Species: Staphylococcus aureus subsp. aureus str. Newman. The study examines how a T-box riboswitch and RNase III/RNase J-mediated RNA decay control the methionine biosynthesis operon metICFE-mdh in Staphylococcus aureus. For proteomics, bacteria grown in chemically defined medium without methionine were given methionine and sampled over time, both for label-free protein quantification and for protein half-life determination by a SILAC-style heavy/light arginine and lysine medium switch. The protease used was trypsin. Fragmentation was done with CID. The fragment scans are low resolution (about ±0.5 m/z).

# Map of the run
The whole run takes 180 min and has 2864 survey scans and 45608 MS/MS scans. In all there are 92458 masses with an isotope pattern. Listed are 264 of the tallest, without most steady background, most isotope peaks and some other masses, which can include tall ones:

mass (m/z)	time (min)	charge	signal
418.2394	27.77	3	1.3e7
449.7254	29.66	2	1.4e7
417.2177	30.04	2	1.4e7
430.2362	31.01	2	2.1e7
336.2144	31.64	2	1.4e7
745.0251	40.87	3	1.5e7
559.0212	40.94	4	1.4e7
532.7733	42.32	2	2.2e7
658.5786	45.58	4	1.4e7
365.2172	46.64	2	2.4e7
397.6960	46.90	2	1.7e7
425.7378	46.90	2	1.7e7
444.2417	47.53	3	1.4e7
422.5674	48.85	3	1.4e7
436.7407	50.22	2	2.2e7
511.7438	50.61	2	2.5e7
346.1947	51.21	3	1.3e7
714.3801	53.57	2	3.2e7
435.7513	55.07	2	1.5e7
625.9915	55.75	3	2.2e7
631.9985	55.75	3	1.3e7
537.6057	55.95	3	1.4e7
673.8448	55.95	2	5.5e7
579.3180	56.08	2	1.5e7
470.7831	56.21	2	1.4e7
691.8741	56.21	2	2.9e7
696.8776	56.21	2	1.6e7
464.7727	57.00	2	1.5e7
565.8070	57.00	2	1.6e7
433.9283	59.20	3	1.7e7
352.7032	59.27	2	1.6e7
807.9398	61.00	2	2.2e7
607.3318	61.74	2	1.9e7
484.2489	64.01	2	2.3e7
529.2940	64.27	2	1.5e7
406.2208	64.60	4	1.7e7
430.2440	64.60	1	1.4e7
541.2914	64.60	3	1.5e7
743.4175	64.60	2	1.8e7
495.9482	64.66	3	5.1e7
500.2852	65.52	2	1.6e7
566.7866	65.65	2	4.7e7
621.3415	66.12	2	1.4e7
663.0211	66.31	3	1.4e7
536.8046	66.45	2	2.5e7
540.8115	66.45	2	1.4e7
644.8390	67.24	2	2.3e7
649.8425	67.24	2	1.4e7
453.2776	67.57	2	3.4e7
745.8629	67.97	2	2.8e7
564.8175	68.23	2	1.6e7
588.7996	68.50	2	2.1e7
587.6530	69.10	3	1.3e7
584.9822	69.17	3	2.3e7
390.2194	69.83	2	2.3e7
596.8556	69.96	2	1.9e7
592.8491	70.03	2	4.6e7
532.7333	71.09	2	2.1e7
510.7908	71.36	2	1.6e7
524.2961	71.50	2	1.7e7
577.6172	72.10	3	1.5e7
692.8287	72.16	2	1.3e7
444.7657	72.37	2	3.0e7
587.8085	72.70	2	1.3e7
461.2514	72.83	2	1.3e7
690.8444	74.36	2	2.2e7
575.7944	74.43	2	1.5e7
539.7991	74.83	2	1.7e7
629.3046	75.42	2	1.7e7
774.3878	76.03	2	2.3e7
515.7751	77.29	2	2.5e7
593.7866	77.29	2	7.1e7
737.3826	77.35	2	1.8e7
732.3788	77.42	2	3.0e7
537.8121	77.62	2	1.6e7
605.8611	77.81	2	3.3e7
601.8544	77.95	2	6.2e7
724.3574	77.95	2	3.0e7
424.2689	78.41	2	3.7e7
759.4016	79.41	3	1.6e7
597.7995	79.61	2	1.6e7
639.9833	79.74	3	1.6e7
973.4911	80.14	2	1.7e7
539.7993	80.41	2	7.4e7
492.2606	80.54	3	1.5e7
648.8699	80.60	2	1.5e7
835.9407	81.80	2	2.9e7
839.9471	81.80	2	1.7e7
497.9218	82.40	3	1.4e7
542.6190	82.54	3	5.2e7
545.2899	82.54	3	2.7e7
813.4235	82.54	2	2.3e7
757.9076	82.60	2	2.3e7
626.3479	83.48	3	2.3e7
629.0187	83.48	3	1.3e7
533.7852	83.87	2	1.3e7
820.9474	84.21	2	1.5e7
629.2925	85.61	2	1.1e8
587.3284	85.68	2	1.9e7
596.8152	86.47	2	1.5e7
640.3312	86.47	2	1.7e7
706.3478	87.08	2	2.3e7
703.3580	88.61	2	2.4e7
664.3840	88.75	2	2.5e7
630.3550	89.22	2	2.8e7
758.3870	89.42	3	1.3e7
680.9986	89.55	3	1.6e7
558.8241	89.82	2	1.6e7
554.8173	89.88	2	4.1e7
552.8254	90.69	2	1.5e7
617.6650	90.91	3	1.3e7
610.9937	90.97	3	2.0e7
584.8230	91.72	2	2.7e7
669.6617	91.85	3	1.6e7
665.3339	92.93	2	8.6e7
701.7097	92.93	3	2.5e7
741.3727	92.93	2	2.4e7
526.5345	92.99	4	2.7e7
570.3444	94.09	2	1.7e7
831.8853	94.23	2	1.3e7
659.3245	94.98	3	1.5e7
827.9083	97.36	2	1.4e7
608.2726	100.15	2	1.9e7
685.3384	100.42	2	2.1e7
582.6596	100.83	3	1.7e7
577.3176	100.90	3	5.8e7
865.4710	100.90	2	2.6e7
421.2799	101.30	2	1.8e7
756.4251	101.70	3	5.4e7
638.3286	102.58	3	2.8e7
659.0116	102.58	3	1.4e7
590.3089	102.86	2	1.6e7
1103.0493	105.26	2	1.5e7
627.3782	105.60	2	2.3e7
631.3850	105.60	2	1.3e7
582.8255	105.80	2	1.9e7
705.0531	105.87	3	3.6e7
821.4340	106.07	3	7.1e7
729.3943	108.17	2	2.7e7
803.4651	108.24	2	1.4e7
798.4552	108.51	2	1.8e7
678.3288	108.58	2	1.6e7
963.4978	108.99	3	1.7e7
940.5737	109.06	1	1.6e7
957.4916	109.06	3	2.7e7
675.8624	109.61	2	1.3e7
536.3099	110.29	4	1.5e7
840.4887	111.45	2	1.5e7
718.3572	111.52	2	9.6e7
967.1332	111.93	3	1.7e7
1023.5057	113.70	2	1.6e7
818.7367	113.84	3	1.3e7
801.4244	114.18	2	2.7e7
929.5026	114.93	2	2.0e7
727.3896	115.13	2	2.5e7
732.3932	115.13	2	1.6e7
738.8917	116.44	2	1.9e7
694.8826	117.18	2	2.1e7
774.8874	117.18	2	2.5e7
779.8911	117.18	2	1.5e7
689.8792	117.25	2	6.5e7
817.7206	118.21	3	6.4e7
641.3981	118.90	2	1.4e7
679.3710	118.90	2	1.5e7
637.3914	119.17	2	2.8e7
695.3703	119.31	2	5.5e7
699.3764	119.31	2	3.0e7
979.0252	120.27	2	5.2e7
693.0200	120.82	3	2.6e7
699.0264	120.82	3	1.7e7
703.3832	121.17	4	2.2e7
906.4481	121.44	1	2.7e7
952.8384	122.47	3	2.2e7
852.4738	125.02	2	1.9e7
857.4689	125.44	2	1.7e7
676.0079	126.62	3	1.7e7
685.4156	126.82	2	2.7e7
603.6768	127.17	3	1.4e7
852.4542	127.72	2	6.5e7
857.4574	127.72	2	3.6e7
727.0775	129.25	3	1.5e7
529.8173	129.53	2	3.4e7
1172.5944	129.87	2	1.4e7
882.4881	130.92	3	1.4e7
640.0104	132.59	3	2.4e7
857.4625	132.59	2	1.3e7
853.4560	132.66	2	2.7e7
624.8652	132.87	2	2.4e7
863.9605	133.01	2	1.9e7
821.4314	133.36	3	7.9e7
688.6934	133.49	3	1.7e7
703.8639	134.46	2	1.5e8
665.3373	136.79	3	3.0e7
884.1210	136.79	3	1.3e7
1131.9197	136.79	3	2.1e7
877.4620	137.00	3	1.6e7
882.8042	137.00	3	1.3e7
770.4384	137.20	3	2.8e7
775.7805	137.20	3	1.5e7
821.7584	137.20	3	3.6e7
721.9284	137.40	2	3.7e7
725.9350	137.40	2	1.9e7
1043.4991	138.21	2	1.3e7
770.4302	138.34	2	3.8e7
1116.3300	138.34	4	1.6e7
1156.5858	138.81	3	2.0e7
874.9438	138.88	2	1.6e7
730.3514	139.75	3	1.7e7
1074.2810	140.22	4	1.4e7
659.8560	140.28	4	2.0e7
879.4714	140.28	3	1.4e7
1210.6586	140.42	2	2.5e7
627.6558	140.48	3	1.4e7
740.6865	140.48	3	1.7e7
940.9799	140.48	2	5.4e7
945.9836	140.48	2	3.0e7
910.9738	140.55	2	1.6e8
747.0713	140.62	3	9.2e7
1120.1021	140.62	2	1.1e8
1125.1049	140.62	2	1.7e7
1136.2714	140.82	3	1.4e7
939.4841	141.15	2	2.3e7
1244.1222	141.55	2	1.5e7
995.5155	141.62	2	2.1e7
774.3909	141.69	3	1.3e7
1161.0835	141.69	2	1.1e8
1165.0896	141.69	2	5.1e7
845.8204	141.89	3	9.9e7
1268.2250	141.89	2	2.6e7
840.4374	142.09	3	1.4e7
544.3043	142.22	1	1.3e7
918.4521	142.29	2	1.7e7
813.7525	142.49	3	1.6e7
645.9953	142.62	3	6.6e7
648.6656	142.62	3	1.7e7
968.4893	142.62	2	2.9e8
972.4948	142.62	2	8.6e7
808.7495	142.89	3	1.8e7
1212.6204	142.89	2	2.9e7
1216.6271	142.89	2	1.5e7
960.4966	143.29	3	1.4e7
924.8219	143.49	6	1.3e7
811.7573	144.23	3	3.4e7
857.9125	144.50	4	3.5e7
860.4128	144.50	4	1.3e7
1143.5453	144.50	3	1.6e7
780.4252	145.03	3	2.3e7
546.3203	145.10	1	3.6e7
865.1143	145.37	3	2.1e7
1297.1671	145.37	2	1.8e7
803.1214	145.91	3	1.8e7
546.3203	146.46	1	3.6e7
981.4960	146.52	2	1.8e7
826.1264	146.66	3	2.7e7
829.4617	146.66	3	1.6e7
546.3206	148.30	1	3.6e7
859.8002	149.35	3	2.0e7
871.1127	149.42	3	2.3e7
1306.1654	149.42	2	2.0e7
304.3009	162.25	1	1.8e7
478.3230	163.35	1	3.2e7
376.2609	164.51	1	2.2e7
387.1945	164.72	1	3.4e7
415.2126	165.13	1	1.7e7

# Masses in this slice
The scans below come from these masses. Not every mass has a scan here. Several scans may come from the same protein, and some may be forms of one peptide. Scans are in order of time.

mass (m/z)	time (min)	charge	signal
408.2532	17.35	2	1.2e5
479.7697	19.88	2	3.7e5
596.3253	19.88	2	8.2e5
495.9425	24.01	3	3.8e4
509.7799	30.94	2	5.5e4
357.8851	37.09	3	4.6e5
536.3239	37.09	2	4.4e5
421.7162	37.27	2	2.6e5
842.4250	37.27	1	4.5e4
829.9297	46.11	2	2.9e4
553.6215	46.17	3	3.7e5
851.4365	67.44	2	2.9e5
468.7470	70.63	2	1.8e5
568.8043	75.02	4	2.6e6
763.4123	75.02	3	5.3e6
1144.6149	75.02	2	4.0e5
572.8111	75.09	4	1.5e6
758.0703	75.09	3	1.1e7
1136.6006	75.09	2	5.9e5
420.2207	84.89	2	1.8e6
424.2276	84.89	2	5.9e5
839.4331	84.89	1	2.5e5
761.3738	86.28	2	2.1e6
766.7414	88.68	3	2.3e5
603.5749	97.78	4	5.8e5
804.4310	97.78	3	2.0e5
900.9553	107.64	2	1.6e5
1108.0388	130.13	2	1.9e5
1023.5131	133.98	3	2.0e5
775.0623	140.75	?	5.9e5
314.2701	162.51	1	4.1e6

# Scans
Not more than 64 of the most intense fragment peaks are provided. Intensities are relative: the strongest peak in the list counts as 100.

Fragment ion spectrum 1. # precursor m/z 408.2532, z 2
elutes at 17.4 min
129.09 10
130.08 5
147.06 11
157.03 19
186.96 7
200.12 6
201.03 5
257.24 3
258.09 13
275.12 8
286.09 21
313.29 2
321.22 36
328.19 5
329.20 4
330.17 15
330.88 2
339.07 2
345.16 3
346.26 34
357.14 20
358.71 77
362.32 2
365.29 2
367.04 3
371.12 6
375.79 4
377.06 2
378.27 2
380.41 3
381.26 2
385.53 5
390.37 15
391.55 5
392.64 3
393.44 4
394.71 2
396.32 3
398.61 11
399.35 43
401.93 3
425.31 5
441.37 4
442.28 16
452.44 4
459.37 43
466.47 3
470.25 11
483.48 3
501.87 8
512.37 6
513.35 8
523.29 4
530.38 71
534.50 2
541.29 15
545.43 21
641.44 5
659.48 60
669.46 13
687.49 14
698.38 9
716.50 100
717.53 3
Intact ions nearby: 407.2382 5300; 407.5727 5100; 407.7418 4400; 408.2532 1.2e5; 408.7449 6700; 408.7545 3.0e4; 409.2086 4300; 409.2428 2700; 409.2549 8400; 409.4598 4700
Marked peaks: 147.06 y(1); 275.12 y(2); 346.26 y(3); 459.37 y(4); 530.38 y(5); 659.48 y(6); 330.17 y(6)^2; 716.50 y(7); 358.71 y(7)^2; 157.03 b(2); 286.09 b(3); 357.14 b(4); 470.25 b(5); 541.29 b(6); 669.46 b(7); 257.24 y(2)-18; 328.19 y(3)-18; 512.37 y(5)-18; 698.38 y(7)-18; 339.07 b(4)-18; 523.29 b(6)-18; 258.09 a(3); 129.09 a(2) or y(1)-18; 442.28 y(4)-17 or a(5); 513.35 y(5)-17 or a(6); 399.35 precursor-18^2; 717.53 y(7) 13C
Proposed sequence: VGEAIAKK (0.99)
Source protein: Large ribosomal subunit protein uL18 (rplR, A6QJ76)

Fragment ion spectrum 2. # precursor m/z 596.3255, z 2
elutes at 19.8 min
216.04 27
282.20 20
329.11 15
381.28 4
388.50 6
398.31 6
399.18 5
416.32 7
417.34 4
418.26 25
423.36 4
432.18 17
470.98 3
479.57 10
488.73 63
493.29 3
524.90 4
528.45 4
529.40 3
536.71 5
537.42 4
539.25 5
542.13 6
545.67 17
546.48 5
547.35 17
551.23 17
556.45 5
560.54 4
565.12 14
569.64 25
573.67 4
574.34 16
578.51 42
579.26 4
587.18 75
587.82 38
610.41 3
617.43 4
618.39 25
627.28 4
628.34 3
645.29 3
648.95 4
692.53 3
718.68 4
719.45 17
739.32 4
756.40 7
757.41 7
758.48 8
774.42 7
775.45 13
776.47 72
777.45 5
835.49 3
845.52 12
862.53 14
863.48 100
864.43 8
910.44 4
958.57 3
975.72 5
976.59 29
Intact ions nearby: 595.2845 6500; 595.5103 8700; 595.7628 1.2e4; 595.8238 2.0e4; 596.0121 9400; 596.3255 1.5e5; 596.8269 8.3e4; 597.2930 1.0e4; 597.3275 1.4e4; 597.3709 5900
Marked peaks: 282.20 y(2); 418.26 y(3); 547.35 y(4); 618.39 y(5); 719.45 y(6); 776.47 y(7); 863.48 y(8); 432.18 y(8)^2; 976.59 y(9); 488.73 y(9)^2; 216.04 b(2); 329.11 b(3); 416.32 b(4); 574.34 b(6); 645.29 b(7); 774.42 b(8); 910.44 b(9); 758.48 y(7)-18; 845.52 y(8)-18; 958.57 y(9)-18; 398.31 b(4)-18; 627.28 b(7)-18; 756.40 b(8)-18; 587.18 precursor-18^2; 777.45 y(7) 13C; 864.43 y(8) 13C
Proposed sequence: TNLSGTAEK(+8.01)PR(+10.01) (0.99)
Source protein: Large ribosomal subunit protein uL18 (rplR, A6QJ76)

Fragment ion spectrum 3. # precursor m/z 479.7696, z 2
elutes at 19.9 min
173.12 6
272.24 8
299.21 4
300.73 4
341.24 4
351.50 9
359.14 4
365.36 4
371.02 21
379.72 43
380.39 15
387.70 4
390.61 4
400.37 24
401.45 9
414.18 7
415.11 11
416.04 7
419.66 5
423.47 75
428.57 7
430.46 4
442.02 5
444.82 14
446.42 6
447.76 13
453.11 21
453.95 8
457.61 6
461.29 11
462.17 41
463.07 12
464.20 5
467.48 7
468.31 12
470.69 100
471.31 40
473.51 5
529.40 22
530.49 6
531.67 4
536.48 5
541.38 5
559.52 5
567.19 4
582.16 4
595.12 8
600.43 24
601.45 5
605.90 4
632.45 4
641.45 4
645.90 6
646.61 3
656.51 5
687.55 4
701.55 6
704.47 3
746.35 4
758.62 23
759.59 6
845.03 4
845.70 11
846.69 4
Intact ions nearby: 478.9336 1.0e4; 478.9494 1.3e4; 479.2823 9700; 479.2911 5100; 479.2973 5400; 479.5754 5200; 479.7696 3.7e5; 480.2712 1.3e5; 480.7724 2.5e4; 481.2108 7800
Marked peaks: 272.24 y(2); 400.37 y(3); 529.40 y(4); 600.43 y(5); 300.73 y(5)^2; 701.55 y(6); 351.50 y(6)^2; 758.62 y(7); 379.72 y(7)^2; 845.70 y(8); 423.47 y(8)^2; 687.55 b(7); 371.02 y(7)-18^2; 341.24 b(4)-18; 541.38 b(6)-18; 173.12 a(2); 470.69 precursor-18^2; 401.45 y(3) 13C; 530.49 y(4) 13C; 601.45 y(5) 13C; 759.59 y(7) 13C; 846.69 y(8) 13C
Proposed sequence: LSGTAEKPR (0.99)
Source protein: Large ribosomal subunit protein uL18 (rplR, A6QJ76)

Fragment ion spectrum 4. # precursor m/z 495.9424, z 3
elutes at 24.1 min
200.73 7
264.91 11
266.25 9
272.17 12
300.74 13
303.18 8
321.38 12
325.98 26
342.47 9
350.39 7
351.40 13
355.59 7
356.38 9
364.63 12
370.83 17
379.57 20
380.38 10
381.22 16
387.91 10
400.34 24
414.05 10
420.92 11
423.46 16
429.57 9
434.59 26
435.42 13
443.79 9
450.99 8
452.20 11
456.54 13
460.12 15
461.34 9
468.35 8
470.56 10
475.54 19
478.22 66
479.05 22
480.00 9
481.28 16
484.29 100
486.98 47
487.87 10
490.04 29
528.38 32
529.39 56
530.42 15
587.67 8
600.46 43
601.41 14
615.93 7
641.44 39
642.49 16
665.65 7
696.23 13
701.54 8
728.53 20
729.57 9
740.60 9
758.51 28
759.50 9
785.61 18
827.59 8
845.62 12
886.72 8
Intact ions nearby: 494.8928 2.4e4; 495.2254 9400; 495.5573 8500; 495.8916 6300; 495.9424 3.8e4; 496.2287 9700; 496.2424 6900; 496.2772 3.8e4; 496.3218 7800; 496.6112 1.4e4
Relative to scan 3, the neutral mass is about 527.28 Da heavier. Shared peaks include that scan's y(4), y(5), y(5)^2, y(6), y(6)^2, y(7), y(8) and y(8)^2.
Marked peaks: 272.17 y(2); 400.34 y(3); 200.73 y(3)^2; 529.39 y(4); 600.46 y(5); 300.74 y(5)^2; 701.54 y(6); 351.40 y(6)^2; 758.51 y(7); 845.62 y(8); 423.46 y(8)^2; 587.67 y(11)^2; 665.65 y(12)^2; 528.38 b(4); 264.91 b(4)^2; 641.44 b(5); 321.38 b(5)^2; 728.53 b(6); 886.72 b(8); 443.79 b(8)^2; 827.59 y(8)-18; 490.04 precursor-18^3; 530.42 y(4) 13C; 601.41 y(5) 13C; 642.49 b(5) 13C; 729.57 b(6) 13C; 759.50 y(7) 13C
Proposed sequence: (+57.02)-VRTNLSGTAEKPR (0.80); or none of these (0.20)
Source protein: Large ribosomal subunit protein uL18 (rplR, A6QJ76), if the peptide is right

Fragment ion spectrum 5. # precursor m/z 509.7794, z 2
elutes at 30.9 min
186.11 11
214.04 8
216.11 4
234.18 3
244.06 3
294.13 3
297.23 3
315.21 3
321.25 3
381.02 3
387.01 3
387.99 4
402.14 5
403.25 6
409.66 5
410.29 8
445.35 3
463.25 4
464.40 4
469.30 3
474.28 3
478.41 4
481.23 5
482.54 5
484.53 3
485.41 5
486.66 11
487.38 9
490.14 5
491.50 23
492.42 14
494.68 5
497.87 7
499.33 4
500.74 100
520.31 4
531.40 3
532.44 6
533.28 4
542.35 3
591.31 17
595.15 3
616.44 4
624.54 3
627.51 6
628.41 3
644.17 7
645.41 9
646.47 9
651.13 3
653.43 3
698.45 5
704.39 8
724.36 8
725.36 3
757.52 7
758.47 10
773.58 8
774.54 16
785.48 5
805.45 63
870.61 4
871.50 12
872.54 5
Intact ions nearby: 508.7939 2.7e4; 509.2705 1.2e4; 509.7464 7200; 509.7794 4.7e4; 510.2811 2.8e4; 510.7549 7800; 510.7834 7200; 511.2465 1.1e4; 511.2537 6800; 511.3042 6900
Marked peaks: 234.18 y(2); 321.25 y(3); 520.31 y(5); 591.31 y(6); 704.39 y(7); 805.45 y(8); 214.04 b(2); 315.21 b(3); 499.33 b(5); 698.45 b(7); 785.48 b(8); 216.11 y(2)-18; 297.23 b(3)-18; 410.29 b(4)-18; 481.23 b(5)-18; 186.11 a(2); 500.74 precursor-18^2
Proposed sequence: (+57.02)-GVTLAQASSK (0.65); or none of these (0.35)
Source protein: Large ribosomal subunit protein uL18 (rplR, A6QJ76), if the peptide is right

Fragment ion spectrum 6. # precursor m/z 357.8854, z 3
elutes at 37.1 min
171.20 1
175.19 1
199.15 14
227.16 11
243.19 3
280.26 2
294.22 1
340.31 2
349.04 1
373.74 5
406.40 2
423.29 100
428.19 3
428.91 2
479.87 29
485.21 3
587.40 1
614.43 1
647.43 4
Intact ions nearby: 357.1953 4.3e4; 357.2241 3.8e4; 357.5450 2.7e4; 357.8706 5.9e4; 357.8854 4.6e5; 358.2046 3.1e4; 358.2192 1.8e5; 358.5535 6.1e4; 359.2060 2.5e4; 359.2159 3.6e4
Marked peaks: 647.43 y(6); 373.74 y(7)^2; 423.29 y(8)^2; 479.87 y(9)^2; 227.16 b(2); 199.15 a(2)
Proposed sequence: ILVVGAEKDK (0.90)
Source protein: Probable manganese-dependent inorganic pyrophosphatase (ppaC, P65752)

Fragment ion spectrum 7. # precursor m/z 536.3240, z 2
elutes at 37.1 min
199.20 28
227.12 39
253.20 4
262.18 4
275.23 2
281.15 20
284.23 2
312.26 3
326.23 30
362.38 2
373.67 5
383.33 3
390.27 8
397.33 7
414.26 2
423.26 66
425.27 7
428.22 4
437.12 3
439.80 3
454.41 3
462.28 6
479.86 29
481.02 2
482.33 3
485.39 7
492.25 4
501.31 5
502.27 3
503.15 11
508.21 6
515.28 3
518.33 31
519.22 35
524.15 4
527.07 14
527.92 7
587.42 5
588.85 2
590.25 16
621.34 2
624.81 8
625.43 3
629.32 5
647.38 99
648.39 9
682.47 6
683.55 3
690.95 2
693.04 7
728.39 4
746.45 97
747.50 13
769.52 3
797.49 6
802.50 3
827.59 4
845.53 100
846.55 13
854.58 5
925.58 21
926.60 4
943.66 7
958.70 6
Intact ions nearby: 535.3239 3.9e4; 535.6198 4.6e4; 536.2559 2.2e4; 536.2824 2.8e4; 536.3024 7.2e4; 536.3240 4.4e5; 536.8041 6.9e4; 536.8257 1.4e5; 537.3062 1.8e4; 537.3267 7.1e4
The same neutral mass as scan 6, at another charge and at about the same time. Recurring here: that scan's b(2), y(6), y(7)^2, y(8)^2 and y(9)^2.
Marked peaks: 262.18 y(2); 390.27 y(3); 519.22 y(4); 590.25 y(5); 647.38 y(6); 746.45 y(7); 373.67 y(7)^2; 845.53 y(8); 423.26 y(8)^2; 479.86 y(9)^2; 227.12 b(2); 326.23 b(3); 425.27 b(4); 482.33 b(5); 682.47 b(7); 925.58 b(9); 501.31 y(4)-18; 629.32 y(6)-18; 728.39 y(7)-18; 199.20 a(2); 397.33 a(4); 527.07 precursor-18^2; 648.39 y(6) 13C; 747.50 y(7) 13C; 846.55 y(8) 13C; 926.60 b(9) 13C
Proposed sequence: ILVVGAEKDK (0.99)
Source protein: Probable manganese-dependent inorganic pyrophosphatase (ppaC, P65752)

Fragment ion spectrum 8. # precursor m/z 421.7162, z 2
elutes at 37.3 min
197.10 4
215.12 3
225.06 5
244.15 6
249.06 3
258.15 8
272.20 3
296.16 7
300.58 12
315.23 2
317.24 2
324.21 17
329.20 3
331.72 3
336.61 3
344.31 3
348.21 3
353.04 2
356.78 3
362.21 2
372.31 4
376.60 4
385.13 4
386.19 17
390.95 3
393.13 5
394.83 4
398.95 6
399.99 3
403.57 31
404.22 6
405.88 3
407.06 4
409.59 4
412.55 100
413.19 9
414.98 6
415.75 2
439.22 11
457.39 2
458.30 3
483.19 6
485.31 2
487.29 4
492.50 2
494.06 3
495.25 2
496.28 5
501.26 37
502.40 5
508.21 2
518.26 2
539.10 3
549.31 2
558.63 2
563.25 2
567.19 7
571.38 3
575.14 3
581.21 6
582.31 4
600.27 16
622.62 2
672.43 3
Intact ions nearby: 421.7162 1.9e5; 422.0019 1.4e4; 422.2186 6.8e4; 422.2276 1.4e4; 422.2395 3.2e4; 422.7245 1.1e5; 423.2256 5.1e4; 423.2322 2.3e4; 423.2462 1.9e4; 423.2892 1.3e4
Marked peaks: 272.20 y(2); 501.26 y(4); 600.27 y(5); 300.58 y(5)^2; 571.38 b(5); 225.06 b(2)-18; 324.21 b(3)-18; 439.22 b(4)-17; 215.12 a(2); 412.55 precursor-18^2; 502.40 y(4) 13C
Proposed sequence: EIVNDSR(+10.01) (0.85); or EIVDNSR(+10.01) (0.10)
The order of two neighbouring residues is in doubt.
Source protein: Inositol-1-monophosphatase family protein (NWMN_0973, A0A0H3K837)

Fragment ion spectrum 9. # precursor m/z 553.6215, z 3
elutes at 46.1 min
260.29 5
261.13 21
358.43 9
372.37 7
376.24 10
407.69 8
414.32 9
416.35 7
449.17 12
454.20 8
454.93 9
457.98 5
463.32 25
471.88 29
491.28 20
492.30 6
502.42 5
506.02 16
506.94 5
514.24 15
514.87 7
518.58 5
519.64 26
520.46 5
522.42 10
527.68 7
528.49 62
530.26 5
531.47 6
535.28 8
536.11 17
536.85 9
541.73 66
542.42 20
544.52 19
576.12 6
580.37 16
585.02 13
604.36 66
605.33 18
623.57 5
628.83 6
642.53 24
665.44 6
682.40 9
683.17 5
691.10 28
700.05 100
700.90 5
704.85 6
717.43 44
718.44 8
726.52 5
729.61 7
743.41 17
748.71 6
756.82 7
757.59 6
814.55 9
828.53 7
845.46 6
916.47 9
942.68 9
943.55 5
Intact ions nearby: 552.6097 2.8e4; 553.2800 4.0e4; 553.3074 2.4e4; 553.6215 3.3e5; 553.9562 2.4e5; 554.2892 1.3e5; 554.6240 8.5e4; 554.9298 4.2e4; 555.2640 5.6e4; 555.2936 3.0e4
Marked peaks: 261.13 y(2); 376.24 y(3); 491.28 y(4); 604.36 y(5); 717.43 y(6); 845.46 y(7); 916.47 y(8); 665.44 y(11)^2; 729.61 y(12)^2; 580.37 b(5); 743.41 b(6); 372.37 b(6)^2; 814.55 b(7); 407.69 b(7)^2; 471.88 b(8)^2; 528.49 b(9)^2; 585.02 b(10)^2; 642.53 b(11)^2; 700.05 b(12)^2; 414.32 y(7)-18^2; 449.17 b(4)-18; 691.10 b(12)-18^2; 492.30 y(4) 13C; 605.33 y(5) 13C; 718.44 y(6) 13C
Proposed sequence: SNKHIYAQIIDDNK (0.99)
Source protein: Large ribosomal subunit protein uL18 (rplR, A6QJ76)

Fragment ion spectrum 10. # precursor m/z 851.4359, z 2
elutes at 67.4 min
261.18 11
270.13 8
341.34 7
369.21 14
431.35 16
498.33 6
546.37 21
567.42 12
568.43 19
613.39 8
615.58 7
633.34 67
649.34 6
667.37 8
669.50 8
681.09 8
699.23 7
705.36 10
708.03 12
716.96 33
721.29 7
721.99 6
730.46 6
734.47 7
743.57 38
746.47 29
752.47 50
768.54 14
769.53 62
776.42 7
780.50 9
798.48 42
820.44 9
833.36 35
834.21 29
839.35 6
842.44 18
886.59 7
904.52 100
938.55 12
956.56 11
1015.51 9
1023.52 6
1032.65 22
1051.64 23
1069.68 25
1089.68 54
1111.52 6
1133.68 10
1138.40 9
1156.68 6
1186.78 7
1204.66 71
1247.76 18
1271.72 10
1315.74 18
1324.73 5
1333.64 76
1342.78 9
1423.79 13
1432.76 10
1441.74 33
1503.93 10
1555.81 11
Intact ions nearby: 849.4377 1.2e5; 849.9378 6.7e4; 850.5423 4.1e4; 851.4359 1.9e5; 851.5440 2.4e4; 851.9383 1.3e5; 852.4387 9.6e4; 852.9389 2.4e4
Marked peaks: 261.18 y(2); 431.35 y(4); 546.37 y(5); 633.34 y(6); 746.47 y(7); 904.52 y(9); 1032.65 y(10); 1089.68 y(11); 1204.66 y(12); 1333.64 y(13); 667.37 y(13)^2; 1432.76 y(14); 716.96 y(14)^2; 1503.93 y(15); 752.47 y(15)^2; 270.13 b(3); 369.21 b(4); 498.33 b(5); 613.39 b(6); 798.48 b(8); 956.56 b(10); 1069.68 b(11); 1156.68 b(12); 1271.72 b(13); 1342.78 b(14); 1441.74 b(15); 1555.81 b(16); 886.59 y(9)-18; 1015.51 y(10)-17; 1186.78 y(12)-18; 1315.74 y(13)-18; 708.03 y(14)-18^2; 743.57 y(15)-18^2; 780.50 b(8)-18; 938.55 b(10)-18; 1051.64 b(11)-18; 1324.73 b(14)-18; 1423.79 b(15)-18; 341.34 a(4); 842.44 precursor-18^2
Proposed sequence: VVAVEDGQGTLSDAVNK (0.99)
Source protein: Tryptophan synthase beta chain (trpB, A6QGS4)

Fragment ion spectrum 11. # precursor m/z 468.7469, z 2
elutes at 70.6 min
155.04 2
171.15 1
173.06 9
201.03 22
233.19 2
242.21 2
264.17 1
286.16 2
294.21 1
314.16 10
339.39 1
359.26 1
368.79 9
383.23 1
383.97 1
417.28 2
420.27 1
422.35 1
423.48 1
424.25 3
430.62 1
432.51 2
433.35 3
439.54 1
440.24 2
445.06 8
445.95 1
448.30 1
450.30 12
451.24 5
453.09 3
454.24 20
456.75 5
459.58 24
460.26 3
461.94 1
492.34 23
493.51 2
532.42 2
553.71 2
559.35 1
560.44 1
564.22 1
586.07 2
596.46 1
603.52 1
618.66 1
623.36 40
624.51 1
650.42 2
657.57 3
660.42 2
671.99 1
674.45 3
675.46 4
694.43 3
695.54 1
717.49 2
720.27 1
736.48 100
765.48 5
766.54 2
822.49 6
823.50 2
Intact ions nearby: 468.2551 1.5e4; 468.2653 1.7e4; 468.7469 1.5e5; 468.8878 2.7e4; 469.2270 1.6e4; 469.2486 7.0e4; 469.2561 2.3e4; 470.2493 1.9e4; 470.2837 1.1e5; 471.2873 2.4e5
Marked peaks: 492.34 y(4); 623.36 y(5); 736.48 y(6); 368.79 y(6)^2; 433.35 y(7)^2; 201.03 b(2); 314.16 b(3); 424.25 y(7)-18^2; 173.06 a(2); 417.28 a(4); 459.58 precursor-18^2; 493.51 y(4) 13C; 624.51 y(5) 13C
Proposed sequence: AEIMPTFK (0.99)
Source protein: Haloacid dehalogenase-like hydrolase (NWMN_2221, A0A0H3KIF3)

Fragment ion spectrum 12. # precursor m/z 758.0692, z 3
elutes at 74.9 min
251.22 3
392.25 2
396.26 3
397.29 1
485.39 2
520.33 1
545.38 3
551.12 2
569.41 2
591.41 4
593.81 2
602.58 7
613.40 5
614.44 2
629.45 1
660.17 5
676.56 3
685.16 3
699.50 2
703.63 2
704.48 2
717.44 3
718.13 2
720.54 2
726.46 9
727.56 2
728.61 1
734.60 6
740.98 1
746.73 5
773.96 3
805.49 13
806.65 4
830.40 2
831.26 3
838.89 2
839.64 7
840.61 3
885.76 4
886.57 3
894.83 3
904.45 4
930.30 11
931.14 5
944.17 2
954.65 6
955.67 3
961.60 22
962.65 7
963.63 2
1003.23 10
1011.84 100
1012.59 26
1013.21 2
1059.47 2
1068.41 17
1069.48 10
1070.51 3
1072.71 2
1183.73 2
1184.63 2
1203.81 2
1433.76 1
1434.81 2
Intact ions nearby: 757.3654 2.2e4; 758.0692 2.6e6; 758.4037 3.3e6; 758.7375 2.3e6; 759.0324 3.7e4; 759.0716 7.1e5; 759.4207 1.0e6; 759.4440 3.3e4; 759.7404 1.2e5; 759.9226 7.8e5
Marked peaks: 591.41 y(6); 805.49 y(8); 904.45 y(9); 961.60 y(10); 545.38 y(11)^2; 602.58 y(12)^2; 660.17 y(13)^2; 1433.76 y(14); 717.44 y(14)^2; 773.96 y(15)^2; 894.83 y(17)^2; 930.30 y(18)^2; 1011.84 y(19)^2; 1068.41 y(20)^2; 251.22 b(2); 613.40 b(5); 726.46 b(6); 839.64 b(7); 954.65 b(8); 1183.73 b(10); 685.16 b(12)^2; 734.60 b(13)^2; 396.26 b(3)-18; 614.44 b(5) 13C; 727.56 b(6) 13C; 806.65 y(8) 13C; 840.61 b(7) 13C; 955.67 b(8) 13C; 962.65 y(10) 13C; 1184.63 b(10) 13C; 1434.81 y(14) 13C
Proposed sequence: HIYAQIIDDNKGVTLAQASSK (0.99)
Source protein: Large ribosomal subunit protein uL18 (rplR, A6QJ76)

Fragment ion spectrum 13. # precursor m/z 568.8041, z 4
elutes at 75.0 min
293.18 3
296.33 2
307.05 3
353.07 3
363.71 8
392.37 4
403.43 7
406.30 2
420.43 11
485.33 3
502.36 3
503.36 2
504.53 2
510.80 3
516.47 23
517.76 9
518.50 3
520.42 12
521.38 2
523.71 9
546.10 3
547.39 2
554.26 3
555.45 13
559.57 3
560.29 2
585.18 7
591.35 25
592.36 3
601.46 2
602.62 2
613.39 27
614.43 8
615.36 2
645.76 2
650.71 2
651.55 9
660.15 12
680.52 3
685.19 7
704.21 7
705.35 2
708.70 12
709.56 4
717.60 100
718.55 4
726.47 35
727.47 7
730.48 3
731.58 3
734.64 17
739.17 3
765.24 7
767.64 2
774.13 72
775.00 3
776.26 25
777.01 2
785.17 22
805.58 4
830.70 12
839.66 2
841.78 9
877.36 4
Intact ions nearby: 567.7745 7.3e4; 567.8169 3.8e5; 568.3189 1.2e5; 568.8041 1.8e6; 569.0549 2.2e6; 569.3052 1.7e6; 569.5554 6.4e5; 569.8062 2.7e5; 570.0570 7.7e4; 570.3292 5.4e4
The same neutral mass as scan 12, at another charge and at about the same time. The peaks in common include that scan's b(7), b(13)^2, y(6), y(8), y(12)^2, y(13)^2, y(14)^2 and y(15)^2.
Marked peaks: 392.37 y(4); 520.42 y(5); 591.35 y(6); 805.58 y(8); 602.62 y(12)^2; 660.15 y(13)^2; 717.60 y(14)^2; 774.13 y(15)^2; 516.47 y(15)^3; 830.70 y(16)^2; 485.33 b(4); 613.39 b(5); 726.47 b(6); 363.71 b(6)^2; 839.66 b(7); 420.43 b(7)^2; 734.64 b(13)^2; 785.17 b(14)^2; 523.71 b(14)^3; 841.78 b(15)^2; 502.36 y(5)-18; 521.38 y(5) 13C; 614.43 b(5) 13C; 727.47 b(6) 13C
Proposed sequence: HIYAQIIDDNKGVTLAQASSK (0.99)
Source protein: Large ribosomal subunit protein uL18 (rplR, A6QJ76)

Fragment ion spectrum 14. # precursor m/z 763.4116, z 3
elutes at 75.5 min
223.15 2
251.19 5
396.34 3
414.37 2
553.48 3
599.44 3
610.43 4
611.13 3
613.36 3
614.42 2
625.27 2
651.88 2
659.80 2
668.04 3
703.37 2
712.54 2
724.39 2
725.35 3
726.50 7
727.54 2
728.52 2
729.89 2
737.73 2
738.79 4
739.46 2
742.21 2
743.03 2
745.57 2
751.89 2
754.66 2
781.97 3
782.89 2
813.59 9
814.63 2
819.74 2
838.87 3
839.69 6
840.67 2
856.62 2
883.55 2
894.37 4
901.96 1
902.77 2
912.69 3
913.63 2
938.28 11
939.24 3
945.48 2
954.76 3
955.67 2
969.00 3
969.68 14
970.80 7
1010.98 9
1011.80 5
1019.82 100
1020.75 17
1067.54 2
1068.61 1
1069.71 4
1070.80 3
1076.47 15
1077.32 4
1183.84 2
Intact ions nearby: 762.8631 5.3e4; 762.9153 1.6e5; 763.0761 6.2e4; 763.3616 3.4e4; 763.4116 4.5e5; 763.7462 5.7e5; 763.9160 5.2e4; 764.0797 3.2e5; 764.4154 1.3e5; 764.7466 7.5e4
Against scan 13, the neutral mass is about 16.03 Da heavier. Shared peaks include that scan's b(5), b(6) and b(7). Moved by the same mass, divided by the ion's charge: scan 13's y(12)^2 to 610.43, y(13)^2 to 668.04, y(15)^2 to 781.97, y(16)^2 to 838.87.
Marked peaks: 599.44 y(6); 712.54 y(7); 813.59 y(8); 912.69 y(9); 969.68 y(10); 610.43 y(12)^2; 668.04 y(13)^2; 781.97 y(15)^2; 838.87 y(16)^2; 902.77 y(17)^2; 938.28 y(18)^2; 1019.82 y(19)^2; 1076.47 y(20)^2; 251.19 b(2); 613.36 b(5); 726.50 b(6); 839.69 b(7); 954.76 b(8); 1069.71 b(9); 1183.84 b(10); 738.79 b(13)^2; 396.34 b(3)-18; 1010.98 y(19)-18^2 or y(19)-17^2; 727.54 b(6) 13C; 814.63 y(8) 13C; 840.67 b(7) 13C; 913.63 y(9) 13C; 955.67 b(8) 13C; 970.80 y(10) 13C; 1070.80 b(9) 13C
Proposed sequence: HIYAQIIDDNK(+8.01)GVTLAQASSK(+8.01) (0.99)
Source protein: Large ribosomal subunit protein uL18 (rplR, A6QJ76)

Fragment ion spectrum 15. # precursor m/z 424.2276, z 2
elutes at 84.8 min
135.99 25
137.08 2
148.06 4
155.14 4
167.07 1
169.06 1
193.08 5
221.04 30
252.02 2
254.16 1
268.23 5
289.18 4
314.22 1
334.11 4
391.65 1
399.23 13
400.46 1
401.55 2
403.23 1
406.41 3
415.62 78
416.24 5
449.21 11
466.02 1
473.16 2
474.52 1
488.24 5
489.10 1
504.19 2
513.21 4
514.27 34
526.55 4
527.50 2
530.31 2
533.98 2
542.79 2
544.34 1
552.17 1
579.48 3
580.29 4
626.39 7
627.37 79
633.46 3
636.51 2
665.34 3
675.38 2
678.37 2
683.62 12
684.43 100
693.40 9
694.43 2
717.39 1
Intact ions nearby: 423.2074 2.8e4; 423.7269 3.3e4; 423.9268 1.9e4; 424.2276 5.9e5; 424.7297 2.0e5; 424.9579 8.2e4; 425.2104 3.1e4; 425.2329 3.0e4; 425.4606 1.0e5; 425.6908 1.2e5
Marked peaks: 155.14 y(1); 268.23 y(2); 399.23 y(3); 514.27 y(4); 627.37 y(5); 684.43 y(6); 221.04 b(2); 334.11 b(3); 449.21 b(4); 580.29 b(5); 693.40 b(6); 193.08 a(2); 665.34 a(6); 415.62 precursor-18^2; 694.43 b(6) 13C
Proposed sequence: YGLDMLK(+8.01) (0.99)
Source protein: Probable manganese-dependent inorganic pyrophosphatase (ppaC, P65752)

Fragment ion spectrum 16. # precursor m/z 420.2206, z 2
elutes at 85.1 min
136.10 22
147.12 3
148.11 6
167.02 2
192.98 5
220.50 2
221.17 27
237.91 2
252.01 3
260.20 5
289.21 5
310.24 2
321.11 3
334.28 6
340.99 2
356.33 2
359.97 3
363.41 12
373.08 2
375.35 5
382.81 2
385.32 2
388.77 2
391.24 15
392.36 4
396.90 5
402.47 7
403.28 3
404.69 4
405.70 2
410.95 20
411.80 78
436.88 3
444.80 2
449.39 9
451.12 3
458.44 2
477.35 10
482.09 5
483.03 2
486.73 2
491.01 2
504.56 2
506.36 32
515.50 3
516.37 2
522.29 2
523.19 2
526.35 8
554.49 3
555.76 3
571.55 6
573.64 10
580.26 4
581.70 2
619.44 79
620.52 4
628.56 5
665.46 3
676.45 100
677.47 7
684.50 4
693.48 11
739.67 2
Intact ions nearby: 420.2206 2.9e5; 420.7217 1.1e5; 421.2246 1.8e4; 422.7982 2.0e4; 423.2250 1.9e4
Against scan 15, the neutral mass is about 8.01 Da lighter. Recurring here: scan 15's b(2), b(3), b(4), b(5) and b(6). Moved by the same mass: scan 15's y(1) to 147.12, y(2) to 260.20, y(3) to 391.24, y(4) to 506.36, y(5) to 619.44.
Marked peaks: 147.12 y(1); 260.20 y(2); 391.24 y(3); 506.36 y(4); 619.44 y(5); 676.45 y(6); 221.17 b(2); 334.28 b(3); 449.39 b(4); 580.26 b(5); 693.48 b(6); 665.46 a(6); 392.36 y(3) 13C; 620.52 y(5) 13C; 677.47 y(6) 13C
Proposed sequence: YGLDMLK (0.99)
Source protein: Probable manganese-dependent inorganic pyrophosphatase (ppaC, P65752)

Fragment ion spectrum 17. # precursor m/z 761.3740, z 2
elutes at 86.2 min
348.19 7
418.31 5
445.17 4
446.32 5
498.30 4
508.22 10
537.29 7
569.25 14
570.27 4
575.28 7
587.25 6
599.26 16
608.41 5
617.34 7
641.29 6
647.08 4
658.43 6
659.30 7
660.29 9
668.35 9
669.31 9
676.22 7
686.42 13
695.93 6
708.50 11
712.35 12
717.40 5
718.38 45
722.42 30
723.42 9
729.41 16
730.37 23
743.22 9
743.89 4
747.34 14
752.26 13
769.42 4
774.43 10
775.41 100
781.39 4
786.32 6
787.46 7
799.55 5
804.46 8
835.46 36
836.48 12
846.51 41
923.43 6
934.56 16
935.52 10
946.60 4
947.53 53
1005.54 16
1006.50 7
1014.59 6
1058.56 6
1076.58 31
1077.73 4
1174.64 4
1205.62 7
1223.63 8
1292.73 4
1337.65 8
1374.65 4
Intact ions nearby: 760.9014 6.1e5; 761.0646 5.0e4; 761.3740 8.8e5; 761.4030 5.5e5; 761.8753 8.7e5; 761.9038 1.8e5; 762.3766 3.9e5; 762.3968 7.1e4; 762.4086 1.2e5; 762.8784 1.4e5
Marked peaks: 348.19 y(2); 508.22 y(3); 718.38 y(5); 775.41 y(6); 846.51 y(7); 947.53 y(8); 1076.58 y(9); 1223.63 y(10); 446.32 b(4); 575.28 b(5); 676.22 b(6); 747.34 b(7); 804.46 b(8); 1014.59 b(10); 1174.64 b(11); 1058.56 y(9)-18; 1205.62 y(10)-18; 660.29 y(11)-18^2; 658.43 b(6)-18; 659.30 b(6)-17; 729.41 b(7)-18; 730.37 b(7)-17; 786.32 b(8)-18; 787.46 b(8)-17; 418.31 a(4); 752.26 precursor-18^2; 1077.73 y(9) 13C
Proposed sequence: IANFETAGPLC(+57.02)YR(+10.01) (0.99)
Source protein: Probable manganese-dependent inorganic pyrophosphatase (ppaC, P65752)

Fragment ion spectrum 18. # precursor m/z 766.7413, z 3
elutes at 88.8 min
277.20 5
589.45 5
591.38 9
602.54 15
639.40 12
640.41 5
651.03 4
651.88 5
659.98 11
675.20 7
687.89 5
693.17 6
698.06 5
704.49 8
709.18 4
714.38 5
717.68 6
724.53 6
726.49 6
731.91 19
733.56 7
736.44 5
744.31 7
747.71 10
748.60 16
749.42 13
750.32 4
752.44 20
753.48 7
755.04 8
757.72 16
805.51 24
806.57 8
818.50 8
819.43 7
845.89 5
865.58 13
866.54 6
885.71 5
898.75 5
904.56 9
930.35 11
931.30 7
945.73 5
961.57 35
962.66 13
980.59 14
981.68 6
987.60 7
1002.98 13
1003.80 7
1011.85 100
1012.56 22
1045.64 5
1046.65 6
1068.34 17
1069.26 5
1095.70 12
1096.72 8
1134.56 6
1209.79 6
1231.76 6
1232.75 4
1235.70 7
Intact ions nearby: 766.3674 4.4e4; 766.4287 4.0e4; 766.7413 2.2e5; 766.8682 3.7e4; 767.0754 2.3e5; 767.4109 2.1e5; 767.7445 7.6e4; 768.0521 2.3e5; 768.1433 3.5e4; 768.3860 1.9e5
Relative to scan 13, the neutral mass is about 26.01 Da heavier. Shared peaks include scan 13's y(6), y(8), y(12)^2 and y(13)^2. Moved by the same mass, divided by the ion's charge: that scan's b(5) to 639.40, b(6) to 752.44, b(7) to 865.58, b(13)^2 to 747.71.
Marked peaks: 591.38 y(6); 704.49 y(7); 805.51 y(8); 904.56 y(9); 961.57 y(10); 602.54 y(12)^2; 659.98 y(13)^2; 930.35 y(18)^2; 1011.85 y(19)^2; 1068.34 y(20)^2; 277.20 b(2); 639.40 b(5); 752.44 b(6); 865.58 b(7); 980.59 b(8); 1095.70 b(9); 1209.79 b(10); 698.06 b(12)^2; 747.71 b(13)^2; 640.41 b(5) 13C; 753.48 b(6) 13C; 806.57 y(8) 13C; 866.54 b(7) 13C; 962.66 y(10) 13C; 981.68 b(8) 13C; 1096.72 b(9) 13C
Proposed sequence: (+26.02)-HIYAQIIDDNKGVTLAQASSK (0.80); or none of these (0.20)
Source protein: Large ribosomal subunit protein uL18 (rplR, A6QJ76), if the peptide is right

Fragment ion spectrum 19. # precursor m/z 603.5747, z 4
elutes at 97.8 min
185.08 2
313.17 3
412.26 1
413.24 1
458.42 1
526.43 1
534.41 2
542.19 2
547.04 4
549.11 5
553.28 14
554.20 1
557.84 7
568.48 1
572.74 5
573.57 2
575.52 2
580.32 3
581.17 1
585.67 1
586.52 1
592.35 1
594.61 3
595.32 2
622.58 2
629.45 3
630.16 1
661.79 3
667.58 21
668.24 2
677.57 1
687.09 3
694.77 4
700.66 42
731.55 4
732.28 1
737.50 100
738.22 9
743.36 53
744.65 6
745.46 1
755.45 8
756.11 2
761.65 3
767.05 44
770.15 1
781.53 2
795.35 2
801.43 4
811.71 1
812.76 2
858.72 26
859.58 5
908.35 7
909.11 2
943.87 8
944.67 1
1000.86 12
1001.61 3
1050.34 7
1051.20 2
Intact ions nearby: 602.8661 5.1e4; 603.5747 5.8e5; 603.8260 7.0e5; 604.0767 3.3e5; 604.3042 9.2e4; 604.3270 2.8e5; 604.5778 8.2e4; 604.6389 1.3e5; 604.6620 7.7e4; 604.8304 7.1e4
Marked peaks: 622.58 y(10)^2; 687.09 y(11)^2; 744.65 y(12)^2; 858.72 y(14)^2; 1000.86 y(17)^2; 667.58 y(17)^3; 1050.34 y(18)^2; 700.66 y(18)^3; 743.36 y(19)^3; 767.05 y(20)^3; 185.08 b(2); 313.17 b(3); 580.32 b(6)-17; 581.17 b(6)-17 13C
Proposed sequence: IAQVNAVDLDEVLNRKEDLEK (0.99)
Source protein: Probable manganese-dependent inorganic pyrophosphatase (ppaC, P65752)

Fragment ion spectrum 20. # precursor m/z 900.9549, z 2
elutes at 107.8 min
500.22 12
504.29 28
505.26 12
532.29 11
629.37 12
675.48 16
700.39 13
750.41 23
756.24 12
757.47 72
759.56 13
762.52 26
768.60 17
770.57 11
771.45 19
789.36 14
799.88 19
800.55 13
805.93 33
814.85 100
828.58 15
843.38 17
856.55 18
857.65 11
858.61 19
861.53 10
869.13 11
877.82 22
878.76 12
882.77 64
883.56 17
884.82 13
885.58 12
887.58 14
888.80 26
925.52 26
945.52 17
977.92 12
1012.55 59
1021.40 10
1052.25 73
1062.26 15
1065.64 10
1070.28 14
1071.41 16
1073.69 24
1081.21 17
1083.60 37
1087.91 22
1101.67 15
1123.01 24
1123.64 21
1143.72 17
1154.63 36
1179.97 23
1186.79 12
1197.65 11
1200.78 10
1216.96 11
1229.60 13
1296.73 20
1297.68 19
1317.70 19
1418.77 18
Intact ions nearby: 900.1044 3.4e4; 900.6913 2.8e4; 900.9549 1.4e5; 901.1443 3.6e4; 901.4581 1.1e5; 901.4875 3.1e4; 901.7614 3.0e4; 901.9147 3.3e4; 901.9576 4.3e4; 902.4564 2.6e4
Marked peaks: 532.29 y(6); 762.52 y(8); 925.52 y(9); 1012.55 y(10); 1083.60 y(11); 1154.63 y(12); 1317.70 y(13); 1418.77 y(14); 814.85 y(16)^2; 789.36 b(8); 757.47 y(15)-18^2; 805.93 y(16)-18^2; 629.37 b(6)-18; 700.39 b(7)-18; 771.45 b(8)-18
Proposed sequence: ATPLTYAASYTESLGGAK (0.99)
Source protein: Tryptophan synthase beta chain (trpB, A6QGS4)

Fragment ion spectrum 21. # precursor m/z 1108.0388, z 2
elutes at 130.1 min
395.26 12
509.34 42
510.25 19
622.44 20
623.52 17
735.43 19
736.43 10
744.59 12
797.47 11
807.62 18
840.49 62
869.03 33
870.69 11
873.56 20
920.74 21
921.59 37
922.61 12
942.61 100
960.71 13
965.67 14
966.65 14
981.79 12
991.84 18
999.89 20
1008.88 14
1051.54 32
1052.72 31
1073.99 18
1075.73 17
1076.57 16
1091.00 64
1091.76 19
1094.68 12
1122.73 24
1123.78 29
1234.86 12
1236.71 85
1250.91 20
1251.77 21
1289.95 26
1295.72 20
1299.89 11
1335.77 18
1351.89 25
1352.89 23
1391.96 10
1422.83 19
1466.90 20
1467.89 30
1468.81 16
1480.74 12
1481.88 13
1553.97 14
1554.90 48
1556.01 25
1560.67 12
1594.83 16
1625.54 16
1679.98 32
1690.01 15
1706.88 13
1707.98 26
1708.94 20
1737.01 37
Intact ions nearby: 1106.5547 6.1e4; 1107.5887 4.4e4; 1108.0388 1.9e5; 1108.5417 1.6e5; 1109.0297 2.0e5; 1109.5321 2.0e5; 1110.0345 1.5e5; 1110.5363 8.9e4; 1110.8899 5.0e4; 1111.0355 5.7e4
Marked peaks: 395.26 y(3); 509.34 y(4); 622.44 y(5); 735.43 y(6); 920.74 y(8); 1051.54 y(9); 1122.73 y(10); 1250.91 y(11); 1351.89 y(12); 1466.90 y(13); 1553.97 y(14); 965.67 b(9); 1295.72 b(12); 1480.74 b(14); 1706.88 b(16); 1075.73 b(10)-18; 1690.01 b(16)-17; 510.25 y(4) 13C; 736.43 y(6) 13C; 1352.89 y(12) 13C; 1481.88 b(14) 13C
Proposed sequence: VTFENASDTQAMNALINFTK (0.99)
Source protein: Tryptophan synthase beta chain (trpB, A6QGS4)

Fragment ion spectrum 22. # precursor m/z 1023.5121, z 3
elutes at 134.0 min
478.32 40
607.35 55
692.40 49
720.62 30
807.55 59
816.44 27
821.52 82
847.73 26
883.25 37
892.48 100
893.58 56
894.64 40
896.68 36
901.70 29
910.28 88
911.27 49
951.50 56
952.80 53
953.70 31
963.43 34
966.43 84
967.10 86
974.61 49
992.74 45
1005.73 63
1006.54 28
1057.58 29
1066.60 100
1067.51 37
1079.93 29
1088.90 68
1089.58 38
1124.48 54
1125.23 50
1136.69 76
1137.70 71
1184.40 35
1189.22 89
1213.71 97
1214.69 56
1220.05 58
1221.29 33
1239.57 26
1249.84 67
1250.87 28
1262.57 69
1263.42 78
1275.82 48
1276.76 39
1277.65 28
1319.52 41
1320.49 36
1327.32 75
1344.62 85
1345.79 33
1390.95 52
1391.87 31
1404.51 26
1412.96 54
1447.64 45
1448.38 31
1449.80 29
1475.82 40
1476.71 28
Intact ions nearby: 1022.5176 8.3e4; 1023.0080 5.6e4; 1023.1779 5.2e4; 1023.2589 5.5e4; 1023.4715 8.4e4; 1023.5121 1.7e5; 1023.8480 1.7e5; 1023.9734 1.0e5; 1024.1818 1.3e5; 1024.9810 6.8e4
Marked peaks: 692.40 y(5); 821.52 y(6); 892.48 y(7); 1136.69 y(9); 1249.84 y(10); 1005.73 y(18)^2; 847.73 b(7); 910.28 b(17)^2; 966.43 b(18)^2; 1088.90 b(20)^2; 1124.48 b(21)^2; 1262.57 b(23)^2; 1390.95 b(25)^2; 1447.64 b(26)^2; 893.58 y(7) 13C; 1250.87 y(10) 13C
Proposed sequence: TYIFGHKNPDTDAISSAIIMAEFEQLR at M+1 (0.70); or TYIFGHKN(+0.98)PDTDAISSAIIMAEFEQLR (0.10); or none of these (0.20)
The 1 Da shift has two readings: isotope or deamidation.
Source protein: Probable manganese-dependent inorganic pyrophosphatase (ppaC, P65752), if the peptide is right

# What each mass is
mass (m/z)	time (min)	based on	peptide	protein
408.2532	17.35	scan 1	VGEAIAKK	rplR
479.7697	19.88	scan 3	LSGTAEKPR	rplR
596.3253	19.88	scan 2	TNLSGTAEK(+8.01)PR(+10.01)	rplR
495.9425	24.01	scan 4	(+57.02)-VRTNLSGTAEKPR (uncertain)	rplR, if the peptide is right
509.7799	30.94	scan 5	(+57.02)-GVTLAQASSK (uncertain)	rplR, if the peptide is right
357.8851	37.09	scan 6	ILVVGAEKDK	ppaC
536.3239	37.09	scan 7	ILVVGAEKDK	ppaC
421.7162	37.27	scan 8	EIVNDSR(+10.01)	Inositol-1-monophosphatase family protein (A0A0H3K837)
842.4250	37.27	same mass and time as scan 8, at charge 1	EIVNDSR(+10.01)	Inositol-1-monophosphatase family protein (A0A0H3K837)
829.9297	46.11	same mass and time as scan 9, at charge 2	SNKHIYAQIIDDNK	rplR
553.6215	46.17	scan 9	SNKHIYAQIIDDNK	rplR
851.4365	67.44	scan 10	VVAVEDGQGTLSDAVNK	trpB
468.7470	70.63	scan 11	AEIMPTFK	Haloacid dehalogenase-like hydrolase (A0A0H3KIF3)
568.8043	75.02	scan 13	HIYAQIIDDNKGVTLAQASSK	rplR
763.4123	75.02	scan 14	HIYAQIIDDNK(+8.01)GVTLAQASSK(+8.01)	rplR
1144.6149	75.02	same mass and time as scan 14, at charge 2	HIYAQIIDDNK(+8.01)GVTLAQASSK(+8.01)	rplR
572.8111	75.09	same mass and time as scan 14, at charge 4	HIYAQIIDDNK(+8.01)GVTLAQASSK(+8.01)	rplR
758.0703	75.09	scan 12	HIYAQIIDDNKGVTLAQASSK	rplR
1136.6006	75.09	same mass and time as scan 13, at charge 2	HIYAQIIDDNKGVTLAQASSK	rplR
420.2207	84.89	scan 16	YGLDMLK	ppaC
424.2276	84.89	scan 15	YGLDMLK(+8.01)	ppaC
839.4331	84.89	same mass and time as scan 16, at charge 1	YGLDMLK	ppaC
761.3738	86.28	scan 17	IANFETAGPLC(+57.02)YR(+10.01)	ppaC
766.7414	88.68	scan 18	(+26.02)-HIYAQIIDDNKGVTLAQASSK (uncertain)	rplR, if the peptide is right
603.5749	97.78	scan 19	IAQVNAVDLDEVLNRKEDLEK	ppaC
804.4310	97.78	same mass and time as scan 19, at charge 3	IAQVNAVDLDEVLNRKEDLEK	ppaC
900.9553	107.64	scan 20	ATPLTYAASYTESLGGAK	trpB
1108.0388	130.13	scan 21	VTFENASDTQAMNALINFTK	trpB
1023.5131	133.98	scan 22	TYIFGHKNPDTDAISSAIIMAEFEQLR at M+1 (uncertain)	ppaC, if the peptide is right
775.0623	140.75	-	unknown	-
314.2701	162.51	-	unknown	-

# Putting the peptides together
- Scans 1, 2, 3, 9, 12, 13 and 14: 5 peptides of Large ribosomal subunit protein uL18 (rplR, A6QJ76). These scans cover residues 20-30, 36-59 and 76-83 of its 119 residues. Scans 4, 5 and 18 may belong here too.
- Scans 6, 7, 15, 16, 17 and 19: 4 peptides of Probable manganese-dependent inorganic pyrophosphatase (ppaC, P65752). These scans cover residues 100-112, 180-186, 216-236 and 264-273 of its 309 residues. Scan 22 may belong here too.
- Scans 10, 20 and 21: 3 peptides of Tryptophan synthase beta chain (trpB, A6QGS4). These scans cover residues 62-79, 163-179 and 328-347 of its 404 residues.